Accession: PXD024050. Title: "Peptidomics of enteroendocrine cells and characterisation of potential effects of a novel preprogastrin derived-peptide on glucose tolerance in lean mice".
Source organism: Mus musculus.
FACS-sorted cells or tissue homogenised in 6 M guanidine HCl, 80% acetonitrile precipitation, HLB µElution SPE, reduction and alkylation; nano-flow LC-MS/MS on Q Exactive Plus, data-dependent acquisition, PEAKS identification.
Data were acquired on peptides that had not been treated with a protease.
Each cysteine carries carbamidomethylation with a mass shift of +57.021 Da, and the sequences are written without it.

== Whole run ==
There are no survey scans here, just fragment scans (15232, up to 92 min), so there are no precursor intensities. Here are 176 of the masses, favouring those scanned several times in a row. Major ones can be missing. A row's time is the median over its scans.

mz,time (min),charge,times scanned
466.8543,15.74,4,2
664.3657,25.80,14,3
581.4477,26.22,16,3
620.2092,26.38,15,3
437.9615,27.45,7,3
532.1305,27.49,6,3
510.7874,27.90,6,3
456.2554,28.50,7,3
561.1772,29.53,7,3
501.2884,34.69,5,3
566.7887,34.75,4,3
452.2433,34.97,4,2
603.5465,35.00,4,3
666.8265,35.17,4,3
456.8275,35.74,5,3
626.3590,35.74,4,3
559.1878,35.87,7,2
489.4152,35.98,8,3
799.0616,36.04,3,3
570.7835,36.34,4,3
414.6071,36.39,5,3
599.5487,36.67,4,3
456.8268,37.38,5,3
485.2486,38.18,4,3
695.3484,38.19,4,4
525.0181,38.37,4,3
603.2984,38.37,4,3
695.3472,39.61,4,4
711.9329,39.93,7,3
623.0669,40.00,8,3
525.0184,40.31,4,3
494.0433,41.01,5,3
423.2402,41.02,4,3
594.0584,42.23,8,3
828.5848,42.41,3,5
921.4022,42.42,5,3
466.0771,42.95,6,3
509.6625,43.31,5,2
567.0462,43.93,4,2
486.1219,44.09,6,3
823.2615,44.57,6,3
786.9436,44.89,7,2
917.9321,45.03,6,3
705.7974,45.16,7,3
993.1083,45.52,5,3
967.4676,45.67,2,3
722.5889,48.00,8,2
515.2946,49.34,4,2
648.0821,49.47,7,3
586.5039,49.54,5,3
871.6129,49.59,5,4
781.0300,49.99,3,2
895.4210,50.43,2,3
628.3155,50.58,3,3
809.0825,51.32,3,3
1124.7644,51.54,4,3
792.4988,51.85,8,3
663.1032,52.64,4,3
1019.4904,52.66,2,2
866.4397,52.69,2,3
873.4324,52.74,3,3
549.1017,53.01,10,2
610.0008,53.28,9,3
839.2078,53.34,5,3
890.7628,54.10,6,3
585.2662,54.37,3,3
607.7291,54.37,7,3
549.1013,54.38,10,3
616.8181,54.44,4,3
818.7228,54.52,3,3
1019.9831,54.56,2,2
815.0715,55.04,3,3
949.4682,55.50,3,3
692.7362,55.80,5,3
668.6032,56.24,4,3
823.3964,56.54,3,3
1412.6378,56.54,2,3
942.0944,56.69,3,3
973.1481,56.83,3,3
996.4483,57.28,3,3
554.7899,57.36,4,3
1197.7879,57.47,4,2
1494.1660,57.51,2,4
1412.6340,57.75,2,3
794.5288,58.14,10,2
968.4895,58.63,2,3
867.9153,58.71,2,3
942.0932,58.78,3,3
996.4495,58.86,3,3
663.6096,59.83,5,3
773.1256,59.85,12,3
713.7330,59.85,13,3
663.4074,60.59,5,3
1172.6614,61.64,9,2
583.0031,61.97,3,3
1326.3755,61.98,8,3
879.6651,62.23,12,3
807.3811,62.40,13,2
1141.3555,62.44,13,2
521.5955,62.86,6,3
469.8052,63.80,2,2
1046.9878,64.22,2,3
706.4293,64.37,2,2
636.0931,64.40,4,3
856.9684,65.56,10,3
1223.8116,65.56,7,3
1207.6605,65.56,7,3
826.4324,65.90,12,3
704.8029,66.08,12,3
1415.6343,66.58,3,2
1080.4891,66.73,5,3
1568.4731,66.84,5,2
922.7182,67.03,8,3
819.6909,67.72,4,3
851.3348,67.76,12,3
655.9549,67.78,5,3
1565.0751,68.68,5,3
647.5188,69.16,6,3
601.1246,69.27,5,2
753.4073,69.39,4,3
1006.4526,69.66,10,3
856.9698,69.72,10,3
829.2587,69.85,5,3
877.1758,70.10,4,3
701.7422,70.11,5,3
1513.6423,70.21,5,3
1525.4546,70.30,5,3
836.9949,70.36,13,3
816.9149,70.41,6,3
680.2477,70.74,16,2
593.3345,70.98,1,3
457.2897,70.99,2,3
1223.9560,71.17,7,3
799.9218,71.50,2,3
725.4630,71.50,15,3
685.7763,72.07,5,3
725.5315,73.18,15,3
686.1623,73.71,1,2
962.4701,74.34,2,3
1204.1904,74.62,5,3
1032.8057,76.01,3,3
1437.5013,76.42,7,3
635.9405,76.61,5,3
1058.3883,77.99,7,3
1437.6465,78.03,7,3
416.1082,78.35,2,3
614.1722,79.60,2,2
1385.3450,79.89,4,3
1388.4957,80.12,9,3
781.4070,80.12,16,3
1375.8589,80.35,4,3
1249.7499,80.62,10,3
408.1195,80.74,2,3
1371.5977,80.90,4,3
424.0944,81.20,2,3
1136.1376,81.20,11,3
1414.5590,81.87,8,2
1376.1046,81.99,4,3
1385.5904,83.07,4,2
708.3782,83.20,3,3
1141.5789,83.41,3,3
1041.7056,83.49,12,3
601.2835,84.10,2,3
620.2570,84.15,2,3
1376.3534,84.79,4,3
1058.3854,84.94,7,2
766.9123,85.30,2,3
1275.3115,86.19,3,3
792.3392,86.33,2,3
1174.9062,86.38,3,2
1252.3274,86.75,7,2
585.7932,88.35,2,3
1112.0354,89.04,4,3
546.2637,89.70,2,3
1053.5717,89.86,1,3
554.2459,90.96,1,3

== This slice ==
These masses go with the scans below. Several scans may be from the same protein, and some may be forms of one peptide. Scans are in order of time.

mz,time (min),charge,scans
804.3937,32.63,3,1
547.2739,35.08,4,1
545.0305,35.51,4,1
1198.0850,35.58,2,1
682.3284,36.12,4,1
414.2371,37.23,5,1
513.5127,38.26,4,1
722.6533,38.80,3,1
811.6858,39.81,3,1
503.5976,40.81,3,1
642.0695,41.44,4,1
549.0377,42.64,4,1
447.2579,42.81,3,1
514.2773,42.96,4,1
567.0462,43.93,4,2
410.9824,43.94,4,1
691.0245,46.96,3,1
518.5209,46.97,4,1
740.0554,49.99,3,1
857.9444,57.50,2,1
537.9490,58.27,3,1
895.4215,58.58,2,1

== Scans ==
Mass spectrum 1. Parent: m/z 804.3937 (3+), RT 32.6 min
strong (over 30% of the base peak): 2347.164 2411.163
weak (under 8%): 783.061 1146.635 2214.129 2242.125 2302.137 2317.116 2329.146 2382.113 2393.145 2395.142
Sequence: M[+15.9949]GSNRGASQAGMTGYGRPRQIIS
Reliability: 35%
Not ruled out: MGSNRGASQAGM[+15.9949]TGYGRPRQIIS (25%); none of these (40%)
Protein: Transgelin (Tagln, P37804), if the peptide is right
What each peak is for the leading candidate: parent-CH4SO+++ at 783.06, y10 at 1146.64, b22-CH4SO at 2242.13, parent at 2411.16

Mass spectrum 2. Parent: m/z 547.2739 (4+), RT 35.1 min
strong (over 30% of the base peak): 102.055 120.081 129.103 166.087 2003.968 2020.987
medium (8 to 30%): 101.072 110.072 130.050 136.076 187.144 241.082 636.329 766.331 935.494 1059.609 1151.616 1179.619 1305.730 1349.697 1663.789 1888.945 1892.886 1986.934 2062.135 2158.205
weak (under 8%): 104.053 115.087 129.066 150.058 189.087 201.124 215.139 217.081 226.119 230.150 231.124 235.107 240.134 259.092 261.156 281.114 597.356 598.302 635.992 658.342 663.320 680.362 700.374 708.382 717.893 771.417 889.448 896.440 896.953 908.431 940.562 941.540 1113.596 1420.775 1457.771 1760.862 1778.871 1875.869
Sequence: KTKYEEEINKRTAAENDF
Reliability: 90%
Protein: Keratin, type II cytoskeletal 4 (Krt4, P07744) (or a close relative)
What each peak is: imm. E at 102.06, imm. F at 120.08, imm. Y at 136.08, y1 at 166.09, b2 at 230.15, b4++ at 261.16, y2 at 281.11, b16+++ at 635.99, b16+++ iso1 at 636.33, b7 at 908.43, b16-NH3 at 1888.95, b17-NH3 at 2003.97, b17 at 2020.99

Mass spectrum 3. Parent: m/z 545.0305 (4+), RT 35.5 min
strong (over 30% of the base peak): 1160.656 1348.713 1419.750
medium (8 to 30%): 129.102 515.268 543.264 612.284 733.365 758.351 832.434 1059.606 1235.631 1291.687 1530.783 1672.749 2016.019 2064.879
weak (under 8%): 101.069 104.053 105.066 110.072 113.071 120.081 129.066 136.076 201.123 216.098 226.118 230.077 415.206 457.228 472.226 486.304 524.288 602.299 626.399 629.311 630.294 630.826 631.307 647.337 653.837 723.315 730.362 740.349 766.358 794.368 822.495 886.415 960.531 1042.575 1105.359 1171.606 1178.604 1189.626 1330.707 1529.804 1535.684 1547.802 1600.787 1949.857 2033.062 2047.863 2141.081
Sequence: GSNRGASQAGMTGYGRPRQII
Reliability: 99%
Protein: Transgelin (Tagln, P37804)
What each peak is: imm. M at 104.05, internal GA at 129.07, imm. Y at 136.08, internal SQ at 216.10, b4 at 415.21, b5 at 472.23, a6 at 515.27, b6 at 543.26, b18+++ at 602.30, b7-H2O at 612.28, y5 at 626.40, b7 at 630.29, a8 at 730.36, b8-H2O at 740.35, b8 at 758.35, y7-NH3 at 822.50, b10 at 886.42, y9-NH3 at 1042.58, y9 at 1059.61, y10 at 1160.66, y11 at 1291.69, y12-H2O at 1330.71, y12 at 1348.71, y13 at 1419.75, y14-H2O at 1529.80, y14-NH3 at 1530.78, y14 at 1547.80, y19-NH3 at 2016.02, y19 at 2033.06

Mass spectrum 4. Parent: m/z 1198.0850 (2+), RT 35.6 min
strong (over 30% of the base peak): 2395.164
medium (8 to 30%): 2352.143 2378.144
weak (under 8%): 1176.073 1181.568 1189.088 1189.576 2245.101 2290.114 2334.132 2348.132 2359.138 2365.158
Sequence: MGSNRGASQAGMTGYGRPRQIIS
Reliability: 60%
Not ruled out: none of these (40%)
Protein: Transgelin (Tagln, P37804), if the peptide is right
What each peak is: parent-H2O++ at 1189.09, parent-NH3++ at 1189.58, b22 at 2290.11, parent at 2395.16

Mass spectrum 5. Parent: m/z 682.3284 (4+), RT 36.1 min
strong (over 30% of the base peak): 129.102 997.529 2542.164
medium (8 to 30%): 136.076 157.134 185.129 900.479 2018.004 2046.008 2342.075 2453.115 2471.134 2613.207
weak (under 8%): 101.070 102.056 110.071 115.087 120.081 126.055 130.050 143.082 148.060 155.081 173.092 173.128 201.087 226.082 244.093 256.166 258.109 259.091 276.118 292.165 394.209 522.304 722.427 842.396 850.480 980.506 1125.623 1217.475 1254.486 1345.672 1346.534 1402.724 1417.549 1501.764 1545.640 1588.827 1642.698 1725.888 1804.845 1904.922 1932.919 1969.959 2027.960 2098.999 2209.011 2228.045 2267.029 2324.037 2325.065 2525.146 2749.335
Sequence: IAAENEEDEHSVNYKPPAQKSIQE
Reliability: 99%
Protein: Rho GDP-dissociation inhibitor 1 (Arhgdia, Q99PT1)
What each peak is: imm. Q at 101.07, imm. E at 102.06, imm. H at 110.07, internal AA-CO at 115.09, y1-H2O at 130.05, imm. Y at 136.08, internal AA at 143.08, y1 at 148.06, a2 at 157.13, internal AE-CO at 173.09, b2 at 185.13, internal AE at 201.09, internal EN-H2O at 226.08, internal EN at 244.09, b3 at 256.17, y2-H2O at 258.11, y2-NH3 at 259.09, y2 at 276.12, internal YK at 292.17, internal PPAQ at 394.21, internal PPAQK at 522.30, y8 at 900.48, y9-NH3 at 980.51, y9 at 997.53, y10 at 1125.62, y12 at 1402.72, y14 at 1588.83, y15 at 1725.89, y17 at 1969.96, y18 at 2099.00, y19 at 2228.05, y20-NH3 at 2325.07, y20 at 2342.08, y21-H2O at 2453.12, y21 at 2471.13, y22-NH3 at 2525.15, y22 at 2542.16, y23 at 2613.21

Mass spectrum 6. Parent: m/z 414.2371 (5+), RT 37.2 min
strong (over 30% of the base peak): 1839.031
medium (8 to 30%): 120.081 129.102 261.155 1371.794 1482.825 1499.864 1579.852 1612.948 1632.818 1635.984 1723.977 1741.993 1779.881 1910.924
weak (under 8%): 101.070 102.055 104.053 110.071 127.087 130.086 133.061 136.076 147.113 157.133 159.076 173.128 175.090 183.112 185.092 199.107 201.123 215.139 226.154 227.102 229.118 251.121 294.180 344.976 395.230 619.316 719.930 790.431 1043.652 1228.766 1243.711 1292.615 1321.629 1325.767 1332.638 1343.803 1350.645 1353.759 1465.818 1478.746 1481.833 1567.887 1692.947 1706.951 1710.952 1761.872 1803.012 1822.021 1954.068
Sequence: IDPEIQKIRTAEREQIK
Reliability: 99%
Protein: Keratin, type II cytoskeletal 4 (Krt4, P07744) (or a close relative)
What each peak is: imm. Q at 101.07, imm. E at 102.06, y1-H2O at 129.10, y1-NH3 at 130.09, y1 at 147.11, internal PE-CO at 199.11, a2 at 201.12, internal PE at 227.10, b2 at 229.12, y10 at 1243.71, y11 at 1371.79, y12-NH3 at 1482.83, y12 at 1499.86, y13 at 1612.95, y14-H2O at 1723.98, y14 at 1741.99, y15-NH3 at 1822.02, y15 at 1839.03, y16 at 1954.07

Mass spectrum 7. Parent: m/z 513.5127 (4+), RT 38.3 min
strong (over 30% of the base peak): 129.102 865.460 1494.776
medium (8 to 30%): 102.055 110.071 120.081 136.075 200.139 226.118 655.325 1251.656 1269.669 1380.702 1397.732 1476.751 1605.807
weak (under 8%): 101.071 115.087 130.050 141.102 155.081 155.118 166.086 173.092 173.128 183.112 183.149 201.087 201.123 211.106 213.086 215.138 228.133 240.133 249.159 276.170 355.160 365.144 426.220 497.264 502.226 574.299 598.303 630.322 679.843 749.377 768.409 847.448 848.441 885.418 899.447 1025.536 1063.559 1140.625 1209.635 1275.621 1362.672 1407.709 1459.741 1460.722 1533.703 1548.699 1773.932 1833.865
Sequence: NLEAEPQEFKPIGTAHNR
Reliability: 99%
Protein: PDZ and LIM domain protein 3 (Pdlim3, O70209)
What each peak is: imm. Q at 101.07, imm. E at 102.06, imm. H at 110.07, imm. F at 120.08, internal TA-H2O at 155.08, internal TA at 173.09, a2 at 200.14, internal EA at 201.09, b2-NH3 at 211.11, internal PQ at 226.12, b2 at 228.13, internal FK at 276.17, internal EPQ at 355.16, y3 at 426.22, internal PQEF at 502.23, y5 at 598.30, internal PQEFK at 630.32, y6 at 655.33, y7 at 768.41, y8-H2O at 847.45, y8-NH3 at 848.44, y8 at 865.46, y10 at 1140.63, y11-H2O at 1251.66, y11 at 1269.67, y12-NH3 at 1380.70, y12 at 1397.73, y13 at 1494.78, y14-H2O at 1605.81

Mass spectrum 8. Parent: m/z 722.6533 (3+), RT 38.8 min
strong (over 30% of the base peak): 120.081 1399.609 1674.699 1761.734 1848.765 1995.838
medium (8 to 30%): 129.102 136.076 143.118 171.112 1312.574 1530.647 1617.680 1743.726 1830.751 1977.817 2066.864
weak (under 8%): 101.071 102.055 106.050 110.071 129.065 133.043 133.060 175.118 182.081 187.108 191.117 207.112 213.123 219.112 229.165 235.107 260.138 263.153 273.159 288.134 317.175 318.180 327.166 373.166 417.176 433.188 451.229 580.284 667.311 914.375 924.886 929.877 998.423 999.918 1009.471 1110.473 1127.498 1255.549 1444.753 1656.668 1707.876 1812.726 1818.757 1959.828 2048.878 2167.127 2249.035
Sequence: VAFSSGSMSGGAGRCSSGGFGSR
Reliability: 99%
Protein: Keratin, type II cytoskeletal 4 (Krt4, P07744) (or a close relative)
What each peak is: internal GA-CO at 101.07, imm. F at 120.08, internal GA at 129.07, imm. C(cam) at 133.04, a2 at 143.12, b2 at 171.11, y1 at 175.12, internal AF-CO at 191.12, internal FS-CO at 207.11, internal AF at 219.11, internal FS at 235.11, b3 at 318.18, y6 at 580.28, y7 at 667.31, y9 at 914.38, y20++ at 924.89, y21++ at 998.42, y11-NH3 at 1110.47, y11 at 1127.50, y13 at 1255.55, y14 at 1312.57, y15 at 1399.61, y16 at 1530.65, y17 at 1617.68, y18 at 1674.70, y19-H2O at 1743.73, y19 at 1761.73, b20-NH3 at 1830.75, y20 at 1848.77, y21-H2O at 1977.82, y21 at 1995.84, y22 at 2066.86

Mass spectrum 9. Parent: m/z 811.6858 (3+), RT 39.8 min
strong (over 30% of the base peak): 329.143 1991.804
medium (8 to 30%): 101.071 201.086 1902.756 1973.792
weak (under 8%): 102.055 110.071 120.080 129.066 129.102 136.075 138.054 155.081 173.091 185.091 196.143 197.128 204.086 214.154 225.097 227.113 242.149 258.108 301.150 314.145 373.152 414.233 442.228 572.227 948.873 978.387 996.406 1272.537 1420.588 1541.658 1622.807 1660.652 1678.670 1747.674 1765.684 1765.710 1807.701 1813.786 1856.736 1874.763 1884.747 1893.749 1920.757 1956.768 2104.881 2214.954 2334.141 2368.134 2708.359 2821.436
Sequence: AEQIPSFNNCGTREQEEESHA
Reliability: 90%
Protein: G/T mismatch-specific thymine DNA glycosylase (Tdg, P56581)
What each peak is: imm. Q at 101.07, imm. E at 102.06, imm. H at 110.07, imm. F at 120.08, a2 at 173.09, internal PS at 185.09, b2 at 201.09, internal QI-CO at 214.15, internal SH at 225.10, y2 at 227.11, internal QI at 242.15, internal EQ at 258.11, a3 at 301.15, y3 at 314.15, b3 at 329.14, a4 at 414.23, b4 at 442.23, y5 at 572.23, y17++ at 996.41, y11 at 1272.54, y14 at 1660.65, y17 at 1991.80, y18 at 2104.88

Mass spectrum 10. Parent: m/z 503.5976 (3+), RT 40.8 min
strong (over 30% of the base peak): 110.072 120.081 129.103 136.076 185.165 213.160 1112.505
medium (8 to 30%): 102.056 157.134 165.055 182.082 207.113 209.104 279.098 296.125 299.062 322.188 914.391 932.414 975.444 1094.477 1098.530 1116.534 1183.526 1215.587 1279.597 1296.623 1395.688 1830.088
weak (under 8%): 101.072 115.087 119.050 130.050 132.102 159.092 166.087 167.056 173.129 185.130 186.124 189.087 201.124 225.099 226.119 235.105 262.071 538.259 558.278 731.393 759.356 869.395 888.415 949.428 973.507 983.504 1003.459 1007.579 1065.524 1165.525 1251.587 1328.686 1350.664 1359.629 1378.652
Sequence: IVLAHSEKTSFNY
Reliability: 99%
Protein: NAD(P)H dehydrogenase [quinone] 1 (Nqo1, Q64669)
What each peak is: imm. E at 102.06, imm. H at 110.07, imm. F at 120.08, imm. Y at 136.08, internal LA-CO at 157.13, y1 at 182.08, internal LA at 185.13, a2 at 185.17, internal TS at 189.09, internal AH at 209.10, b2 at 213.16, internal HS at 225.10, y2-NH3 at 279.10, y2 at 296.13, internal LAH at 322.19, y7 at 888.42, y8 at 975.44, y9 at 1112.51, y10-H2O at 1165.53, y11-NH3 at 1279.60, y11 at 1296.62, y12 at 1395.69

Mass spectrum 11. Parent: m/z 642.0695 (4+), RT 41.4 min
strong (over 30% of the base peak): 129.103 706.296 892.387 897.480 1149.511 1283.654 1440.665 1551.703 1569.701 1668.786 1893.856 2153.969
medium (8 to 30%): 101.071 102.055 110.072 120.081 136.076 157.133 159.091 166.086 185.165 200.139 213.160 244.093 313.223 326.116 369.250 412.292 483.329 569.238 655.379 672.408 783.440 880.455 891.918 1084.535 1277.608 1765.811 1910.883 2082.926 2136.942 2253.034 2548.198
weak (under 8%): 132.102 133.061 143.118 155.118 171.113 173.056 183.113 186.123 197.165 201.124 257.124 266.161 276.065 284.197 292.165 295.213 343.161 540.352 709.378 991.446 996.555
Sequence: KAIVAGDQNVEYKGTVWHKDCF
Reliability: 99%
Protein: Four and a half LIM domains protein 1 (Fhl1, P97447)
What each peak is: imm. Q at 101.07, imm. E at 102.06, imm. H at 110.07, imm. F at 120.08, imm. Y at 136.08, internal VA-CO at 143.12, imm. W at 159.09, y1 at 166.09, internal VA at 171.11, internal GD at 173.06, b2-NH3 at 183.11, internal IV-CO at 185.17, internal KG at 186.12, b2 at 200.14, internal TV at 201.12, internal IV at 213.16, internal DQ at 244.09, internal HK at 266.16, internal DC at 276.07, internal AIV at 284.20, internal YK at 292.17, b3-H2O at 295.21, b3 at 313.22, y2 at 326.12, internal NVE at 343.16, b4 at 412.29, b5 at 483.33, b6 at 540.35, y4 at 569.24, b7 at 655.38, y5 at 706.30, b8 at 783.44, b9-NH3 at 880.46, y14++ at 891.92, y6 at 892.39, b9 at 897.48, y7 at 991.45, b10 at 996.56, y9 at 1149.51, y10 at 1277.61, y11 at 1440.67, y12-H2O at 1551.70, y12 at 1569.70, y13 at 1668.79, y14-NH3 at 1765.81, y15-NH3 at 1893.86, y15 at 1910.88, y17 at 2082.93, y18-NH3 at 2136.94, y18 at 2153.97, y19 at 2253.03

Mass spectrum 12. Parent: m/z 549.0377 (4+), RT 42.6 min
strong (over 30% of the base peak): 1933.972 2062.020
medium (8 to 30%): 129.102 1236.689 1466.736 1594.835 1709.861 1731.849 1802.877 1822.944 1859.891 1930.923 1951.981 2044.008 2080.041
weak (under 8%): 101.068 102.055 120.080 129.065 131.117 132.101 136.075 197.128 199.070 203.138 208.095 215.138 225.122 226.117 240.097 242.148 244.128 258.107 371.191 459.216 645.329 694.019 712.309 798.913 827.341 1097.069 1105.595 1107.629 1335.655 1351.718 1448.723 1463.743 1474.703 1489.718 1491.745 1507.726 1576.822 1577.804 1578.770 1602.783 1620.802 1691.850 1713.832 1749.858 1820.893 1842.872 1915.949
Sequence: IQELDKDDESLRKYKEAL
Reliability: 90%
Protein: Rho GDP-dissociation inhibitor 1 (Arhgdia, Q99PT1)
What each peak is: imm. E at 102.06, y1 at 132.10, imm. Y at 136.08, y2 at 203.14, b2-NH3 at 225.12, internal QE-H2O at 240.10, b2 at 242.15, internal DK at 244.13, internal QE at 258.11, b3 at 371.19, y17+++ at 694.02, parent++ at 1097.07, y10 at 1236.69, y11 at 1351.72, y12-H2O at 1448.72, y12 at 1466.74, y13-H2O at 1576.82, y13-NH3 at 1577.80, y13 at 1594.84, y14-H2O at 1691.85, y14 at 1709.86, y15 at 1822.94, y16-H2O at 1933.97, y16 at 1951.98, b17-H2O at 2044.01, b17 at 2062.02, y17 at 2080.04

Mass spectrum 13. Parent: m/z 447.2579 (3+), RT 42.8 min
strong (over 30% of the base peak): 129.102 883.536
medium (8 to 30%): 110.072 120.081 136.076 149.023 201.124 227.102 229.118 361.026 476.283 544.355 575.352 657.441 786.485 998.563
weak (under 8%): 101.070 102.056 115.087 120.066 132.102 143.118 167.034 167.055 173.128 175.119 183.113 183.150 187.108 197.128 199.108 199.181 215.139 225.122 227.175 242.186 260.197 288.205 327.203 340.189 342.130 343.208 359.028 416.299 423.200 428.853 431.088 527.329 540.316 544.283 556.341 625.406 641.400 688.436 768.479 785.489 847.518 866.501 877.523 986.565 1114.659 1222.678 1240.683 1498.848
Sequence: VEIDPEIQKIR
Reliability: 99%
Protein: Keratin, type II cytoskeletal 4 (Krt4, P07744) (or a close relative)
What each peak is: imm. Q at 101.07, imm. E at 102.06, y1 at 175.12, internal PE-CO at 199.11, a2 at 201.12, internal PE at 227.10, b2 at 229.12, internal KI at 242.19, y2 at 288.21, internal PEI at 340.19, internal DPE at 342.13, y3 at 416.30, y4-NH3 at 527.33, y4 at 544.36, y5 at 657.44, y6-H2O at 768.48, y6 at 786.49, y7 at 883.54, y8 at 998.56, y10-H2O at 1222.68, y10 at 1240.68

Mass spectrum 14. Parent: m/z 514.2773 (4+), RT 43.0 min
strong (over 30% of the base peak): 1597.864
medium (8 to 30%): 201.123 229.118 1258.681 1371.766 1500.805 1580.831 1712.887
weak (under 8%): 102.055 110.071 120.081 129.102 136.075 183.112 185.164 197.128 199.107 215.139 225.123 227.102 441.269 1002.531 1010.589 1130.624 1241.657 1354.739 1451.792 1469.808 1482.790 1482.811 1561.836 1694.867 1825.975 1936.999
Compared with scan 13, the neutral mass is about 714.33 Da heavier. Recurring here: that scan's b2. Moved by the same mass: scan 13's y2 to 1002.53 (y8 here), y3 to 1130.62 (y9 here), y4 to 1258.68 (y10 here), y5 to 1371.77 (y11 here), y6 to 1500.81 (y12 here).
Sequence: VEIDPEIQKIRTAEREQ
Reliability: 99%
Protein: Keratin, type II cytoskeletal 4 (Krt4, P07744) (or a close relative)
What each peak is: imm. E at 102.06, internal PE-CO at 199.11, a2 at 201.12, internal PE at 227.10, b2 at 229.12, y8 at 1002.53, y9 at 1130.62, y10-NH3 at 1241.66, y10 at 1258.68, y11-NH3 at 1354.74, y11 at 1371.77, y12-H2O at 1482.81, y12 at 1500.81, y13-NH3 at 1580.83, y13 at 1597.86, y14-H2O at 1694.87, y14 at 1712.89, y15 at 1825.98, y16-H2O at 1937.00

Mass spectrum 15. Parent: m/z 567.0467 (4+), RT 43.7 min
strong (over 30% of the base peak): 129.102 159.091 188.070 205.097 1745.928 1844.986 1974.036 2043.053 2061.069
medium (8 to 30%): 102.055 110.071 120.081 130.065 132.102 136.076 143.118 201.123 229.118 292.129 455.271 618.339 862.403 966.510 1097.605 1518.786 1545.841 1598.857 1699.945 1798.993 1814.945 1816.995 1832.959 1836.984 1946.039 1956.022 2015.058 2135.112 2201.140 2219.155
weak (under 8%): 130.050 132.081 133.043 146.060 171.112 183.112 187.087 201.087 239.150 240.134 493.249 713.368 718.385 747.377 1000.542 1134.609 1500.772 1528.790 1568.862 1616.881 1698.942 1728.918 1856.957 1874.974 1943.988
Sequence: VRAQYEDIARKSKAEVESW
Reliability: 99%
Protein: Keratin, type II cytoskeletal 4 (Krt4, P07744) (or a close relative)
What each peak is: imm. E at 102.06, b2-NH3++ at 120.08, imm. Y at 136.08, imm. W at 159.09, y1-H2O at 187.09, internal AE at 201.09, internal DI-CO at 201.12, y1 at 205.10, internal DI at 229.12, b2-NH3 at 239.15, y2 at 292.13, b4 at 455.27, b5 at 618.34, b6 at 747.38, b7 at 862.40, y13-H2O at 1500.77, y13 at 1518.79, b13 at 1545.84, b14 at 1616.88, b15 at 1745.93, a16 at 1817.00, b16 at 1844.99, a17 at 1946.04, b17-H2O at 1956.02, b17 at 1974.04, b18-H2O at 2043.05, b18 at 2061.07

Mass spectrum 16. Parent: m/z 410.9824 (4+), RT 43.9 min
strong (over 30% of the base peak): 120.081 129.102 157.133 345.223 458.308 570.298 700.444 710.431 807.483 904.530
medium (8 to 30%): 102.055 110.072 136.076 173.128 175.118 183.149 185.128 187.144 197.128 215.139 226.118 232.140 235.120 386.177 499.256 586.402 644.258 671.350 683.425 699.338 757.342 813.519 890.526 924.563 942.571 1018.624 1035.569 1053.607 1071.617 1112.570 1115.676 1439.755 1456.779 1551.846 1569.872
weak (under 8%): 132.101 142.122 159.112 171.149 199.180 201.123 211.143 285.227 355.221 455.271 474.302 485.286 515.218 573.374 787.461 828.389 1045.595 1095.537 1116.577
Sequence: AIRNDEELNKLLGR
Reliability: 99%
Protein: Histone H2A type 1-B (H2ac4, C0HKE1) (or a close relative)
What each peak is: imm. E at 102.06, a2 at 157.13, y1 at 175.12, b2 at 185.13, y2 at 232.14, y3 at 345.22, internal RND at 386.18, b4 at 455.27, y4 at 458.31, internal RNDE at 515.22, b5 at 570.30, y5 at 586.40, a6 at 671.35, b6 at 699.34, y6 at 700.44, b7 at 828.39, y8-H2O at 924.56, y8 at 942.57, y9-H2O at 1053.61, y9 at 1071.62, y12-NH3 at 1439.76, y12 at 1456.78, y13-H2O at 1551.85, y13 at 1569.87

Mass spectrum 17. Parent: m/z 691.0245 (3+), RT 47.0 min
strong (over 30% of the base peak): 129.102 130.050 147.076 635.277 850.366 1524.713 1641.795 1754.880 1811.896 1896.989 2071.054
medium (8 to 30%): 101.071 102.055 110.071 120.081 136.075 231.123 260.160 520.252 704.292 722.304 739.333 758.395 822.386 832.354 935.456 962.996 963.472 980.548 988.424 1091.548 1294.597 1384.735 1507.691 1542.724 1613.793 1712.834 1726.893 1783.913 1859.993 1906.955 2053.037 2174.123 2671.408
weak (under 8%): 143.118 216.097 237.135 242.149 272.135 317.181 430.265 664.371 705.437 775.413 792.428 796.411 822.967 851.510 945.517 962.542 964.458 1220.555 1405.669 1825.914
Sequence: RDFTDSQLQEGKHVIGLQ
Reliability: 99%
Protein: Transgelin (Tagln, P37804)
What each peak is: imm. Q at 101.07, imm. E at 102.06, imm. H at 110.07, imm. F at 120.08, y1-NH3 at 130.05, y1 at 147.08, internal SQ at 216.10, internal HV at 237.14, y2-H2O at 242.15, y2 at 260.16, b2 at 272.14, y3 at 317.18, y4 at 430.27, b4 at 520.25, b5 at 635.28, b6-H2O at 704.29, b6 at 722.30, b7-H2O at 832.35, b7 at 850.37, y8 at 851.51, y9-H2O at 962.54, b17++ at 963.00, y9 at 980.55, b10 at 1220.56, b12 at 1405.67, b13-H2O at 1524.71, b13 at 1542.72, a14 at 1613.79, b14 at 1641.80, a15 at 1726.89, b15 at 1754.88, a16 at 1783.91, b16 at 1811.90, parent at 2071.05

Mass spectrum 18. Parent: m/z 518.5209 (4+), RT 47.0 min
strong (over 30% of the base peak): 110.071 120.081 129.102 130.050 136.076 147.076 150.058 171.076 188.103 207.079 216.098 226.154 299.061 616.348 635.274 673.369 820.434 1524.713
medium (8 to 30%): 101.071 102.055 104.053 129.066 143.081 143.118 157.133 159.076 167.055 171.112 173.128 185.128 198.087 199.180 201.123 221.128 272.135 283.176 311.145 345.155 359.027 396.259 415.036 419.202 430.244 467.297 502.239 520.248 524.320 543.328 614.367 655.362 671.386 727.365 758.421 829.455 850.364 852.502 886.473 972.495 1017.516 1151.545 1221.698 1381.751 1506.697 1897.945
The same neutral mass as scan 17, at another charge and at about the same time. Recurring here: scan 17's b2, b4, b5, b7 and y1.
Sequence: RDFTDSQLQEGKHVIGLQ
Reliability: 90%
Protein: Transgelin (Tagln, P37804)
What each peak is: imm. Q at 101.07, imm. E at 102.06, imm. H at 110.07, imm. F at 120.08, y1-H2O at 129.07, y1-NH3 at 130.05, y1 at 147.08, b2 at 272.14, b3 at 419.20, b4-H2O at 502.24, b4 at 520.25, b5 at 635.27, b7 at 850.36, y11 at 1221.70, b13-H2O at 1524.71, y17-NH3 at 1897.95

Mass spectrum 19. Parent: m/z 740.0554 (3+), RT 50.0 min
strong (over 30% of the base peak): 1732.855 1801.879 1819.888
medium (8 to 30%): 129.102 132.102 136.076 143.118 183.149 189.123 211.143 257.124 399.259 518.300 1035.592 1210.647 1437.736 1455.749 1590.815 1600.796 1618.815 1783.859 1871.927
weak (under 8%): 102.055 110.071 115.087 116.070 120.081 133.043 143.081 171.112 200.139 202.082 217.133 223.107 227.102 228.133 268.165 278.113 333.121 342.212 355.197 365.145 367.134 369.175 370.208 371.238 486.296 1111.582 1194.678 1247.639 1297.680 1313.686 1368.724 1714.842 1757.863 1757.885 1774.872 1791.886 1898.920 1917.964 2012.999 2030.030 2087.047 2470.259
Sequence: AANIDDKRQVVSASYNSPIGL
Reliability: 99%
Protein: PDZ and LIM domain protein 3 (Pdlim3, O70209)
What each peak is: a2 at 115.09, y1 at 132.10, imm. Y at 136.08, b2 at 143.08, y2-H2O at 171.11, internal PI-CO at 183.15, y2 at 189.12, internal NI-CO at 200.14, internal NS at 202.08, internal PI at 211.14, internal NI at 228.13, b3 at 257.12, internal PIG at 268.17, internal YN at 278.11, a4 at 342.21, internal SPIG at 355.20, internal SYN at 365.15, b4 at 370.21, y4 at 399.26, y5 at 486.30, b10 at 1111.58, b11 at 1210.65, b12 at 1297.68, b13 at 1368.72, b14-H2O at 1437.74, b14 at 1455.75, a15 at 1590.82, b15-H2O at 1600.80, b15 at 1618.82, b16-H2O at 1714.84, b16 at 1732.86, a17 at 1791.89, b17-H2O at 1801.88, b17 at 1819.89, b18-H2O at 1898.92, b19-NH3 at 2013.00, b19 at 2030.03, b20 at 2087.05

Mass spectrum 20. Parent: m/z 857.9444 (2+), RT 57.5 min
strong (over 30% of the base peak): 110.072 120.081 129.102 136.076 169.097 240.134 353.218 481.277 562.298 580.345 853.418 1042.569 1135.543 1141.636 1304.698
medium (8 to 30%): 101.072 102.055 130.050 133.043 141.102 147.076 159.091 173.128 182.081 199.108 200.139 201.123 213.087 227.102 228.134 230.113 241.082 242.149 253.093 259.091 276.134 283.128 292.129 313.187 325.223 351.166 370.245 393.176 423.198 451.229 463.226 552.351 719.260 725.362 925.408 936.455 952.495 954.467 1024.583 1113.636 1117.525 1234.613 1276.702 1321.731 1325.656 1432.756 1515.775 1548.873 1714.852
Sequence: PAALQVPIHDVYQTY
Reliability: 99%
Protein: RNA-binding protein 47 (Rbm47, Q91WT8)
What each peak is: imm. Q at 101.07, imm. H at 110.07, imm. Y at 136.08, a2 at 141.10, b2 at 169.10, y1 at 182.08, internal QV-CO at 200.14, internal QV at 228.13, internal QT at 230.11, b3 at 240.13, internal LQ at 242.15, internal HD at 253.09, y2 at 283.13, internal YQ at 292.13, internal ALQ at 313.19, a4 at 325.22, b4 at 353.22, y3-H2O at 393.18, b5 at 481.28, a6 at 552.35, internal PIHDV at 562.30, b6 at 580.35, internal PIHDVY at 725.36, y7 at 925.41, b10 at 1042.57, a11 at 1113.64, y9-H2O at 1117.53, y9 at 1135.54, b11 at 1141.64, y10 at 1234.61, a12 at 1276.70, b12 at 1304.70, b13 at 1432.76

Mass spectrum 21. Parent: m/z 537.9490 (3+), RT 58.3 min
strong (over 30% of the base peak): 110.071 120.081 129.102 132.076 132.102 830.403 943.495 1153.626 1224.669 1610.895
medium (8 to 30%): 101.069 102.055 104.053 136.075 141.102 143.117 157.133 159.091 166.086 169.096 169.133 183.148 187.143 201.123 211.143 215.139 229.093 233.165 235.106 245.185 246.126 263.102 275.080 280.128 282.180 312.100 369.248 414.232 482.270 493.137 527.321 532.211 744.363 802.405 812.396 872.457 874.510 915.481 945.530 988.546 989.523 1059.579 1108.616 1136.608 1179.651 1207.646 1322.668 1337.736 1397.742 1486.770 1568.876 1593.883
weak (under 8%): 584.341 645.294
Sequence: NCLAPLAKVIHDNF
Reliability: 99%
Protein: Glyceraldehyde-3-phosphate dehydrogenase (Gapdh, P16858)
What each peak is: imm. H at 110.07, imm. F at 120.08, y1 at 166.09, y2-NH3 at 263.10, b2 at 275.08, y2 at 280.13, internal LAP at 282.18, y4 at 532.21, y5 at 645.29, y6 at 744.36, y7 at 872.46, y8 at 943.50, y10-NH3 at 1136.61, y10 at 1153.63, y11-NH3 at 1207.65, y11 at 1224.67, y12 at 1337.74

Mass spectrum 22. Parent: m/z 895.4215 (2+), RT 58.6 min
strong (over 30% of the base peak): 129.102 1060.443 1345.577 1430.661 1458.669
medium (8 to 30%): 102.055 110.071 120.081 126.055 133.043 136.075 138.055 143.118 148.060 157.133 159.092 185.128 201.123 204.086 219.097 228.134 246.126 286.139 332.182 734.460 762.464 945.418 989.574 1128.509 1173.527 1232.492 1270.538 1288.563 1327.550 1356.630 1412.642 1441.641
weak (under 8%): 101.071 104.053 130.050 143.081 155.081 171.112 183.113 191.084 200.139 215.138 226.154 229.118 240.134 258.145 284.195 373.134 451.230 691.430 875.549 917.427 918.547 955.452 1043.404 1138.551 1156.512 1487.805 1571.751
Sequence: SMDNNRNLDLDGIIAE
Reliability: 99%
Protein: Keratin, type II cytoskeletal 4 (Krt4, P07744) (or a close relative)
What each peak is: imm. E at 102.06, imm. M at 104.05, y1-H2O at 130.05, internal GI-CO at 143.12, y1 at 148.06, internal IA-CO at 157.13, internal GI at 171.11, internal IA at 185.13, a2 at 191.08, internal NL-CO at 200.14, internal LD-CO at 201.12, y2 at 219.10, internal NL at 228.13, internal LD at 229.12, internal GII at 284.20, internal LDG at 286.14, y3 at 332.18, a8 at 917.43, b8 at 945.42, b9-NH3 at 1043.40, b9 at 1060.44, b10-NH3 at 1156.51, b10 at 1173.53, b11-H2O at 1270.54, b11 at 1288.56, b12-H2O at 1327.55, b12 at 1345.58, a13 at 1430.66, b13-NH3 at 1441.64, b13 at 1458.67, b14 at 1571.75

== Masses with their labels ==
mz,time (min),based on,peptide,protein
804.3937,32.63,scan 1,M[+15.9949]GSNRGASQAGMTGYGRPRQIIS (only a guess),"Tagln, if the peptide is right"
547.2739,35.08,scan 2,KTKYEEEINKRTAAENDF,Krt4 (or a close relative)
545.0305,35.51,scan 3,GSNRGASQAGMTGYGRPRQII,Tagln
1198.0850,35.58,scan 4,MGSNRGASQAGMTGYGRPRQIIS (uncertain),"Tagln, if the peptide is right"
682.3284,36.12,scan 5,IAAENEEDEHSVNYKPPAQKSIQE,Arhgdia
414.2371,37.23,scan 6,IDPEIQKIRTAEREQIK,Krt4 (or a close relative)
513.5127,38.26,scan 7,NLEAEPQEFKPIGTAHNR,Pdlim3
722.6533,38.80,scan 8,VAFSSGSMSGGAGRCSSGGFGSR,Krt4 (or a close relative)
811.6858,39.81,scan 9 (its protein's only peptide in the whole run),AEQIPSFNNCGTREQEEESHA,Tdg (rests on one peptide)
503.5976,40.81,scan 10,IVLAHSEKTSFNY,Nqo1
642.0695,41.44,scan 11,KAIVAGDQNVEYKGTVWHKDCF,Fhl1
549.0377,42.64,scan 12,IQELDKDDESLRKYKEAL,Arhgdia
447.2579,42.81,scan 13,VEIDPEIQKIR,Krt4 (or a close relative)
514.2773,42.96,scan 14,VEIDPEIQKIRTAEREQ,Krt4 (or a close relative)
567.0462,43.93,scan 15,VRAQYEDIARKSKAEVESW,Krt4 (or a close relative)
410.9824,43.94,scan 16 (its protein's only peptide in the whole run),AIRNDEELNKLLGR,H2ac4 (or a close relative) (rests on one peptide)
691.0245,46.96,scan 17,RDFTDSQLQEGKHVIGLQ,Tagln
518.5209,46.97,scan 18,RDFTDSQLQEGKHVIGLQ,Tagln
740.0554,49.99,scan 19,AANIDDKRQVVSASYNSPIGL,Pdlim3
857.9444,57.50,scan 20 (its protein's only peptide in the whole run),PAALQVPIHDVYQTY,Rbm47 (rests on one peptide)
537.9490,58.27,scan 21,NCLAPLAKVIHDNF,Gapdh
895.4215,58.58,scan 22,SMDNNRNLDLDGIIAE,Krt4 (or a close relative)

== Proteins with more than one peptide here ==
- Scans 2, 6, 8, 13, 14, 15 and 22: 7 peptides of Keratin, type II cytoskeletal 4 (Krt4, P07744). These scans cover residues 28-50, 133-151, 233-250 and 304-338 of its 525 residues.
- Scans 3, 17 and 18: 2 peptides of Transgelin (Tagln, P37804). These scans cover residues 161-178 and 180-200 of its 201 residues. Scans 1 and 4 may belong here too.
- Scans 5 and 12: 2 peptides of Rho GDP-dissociation inhibitor 1 (Arhgdia, Q99PT1). These scans cover residues 14-55 of its 204 residues.
- Scans 7 and 19: 2 peptides of PDZ and LIM domain protein 3 (Pdlim3, O70209). These scans cover residues 104-121 and 129-149 of its 316 residues.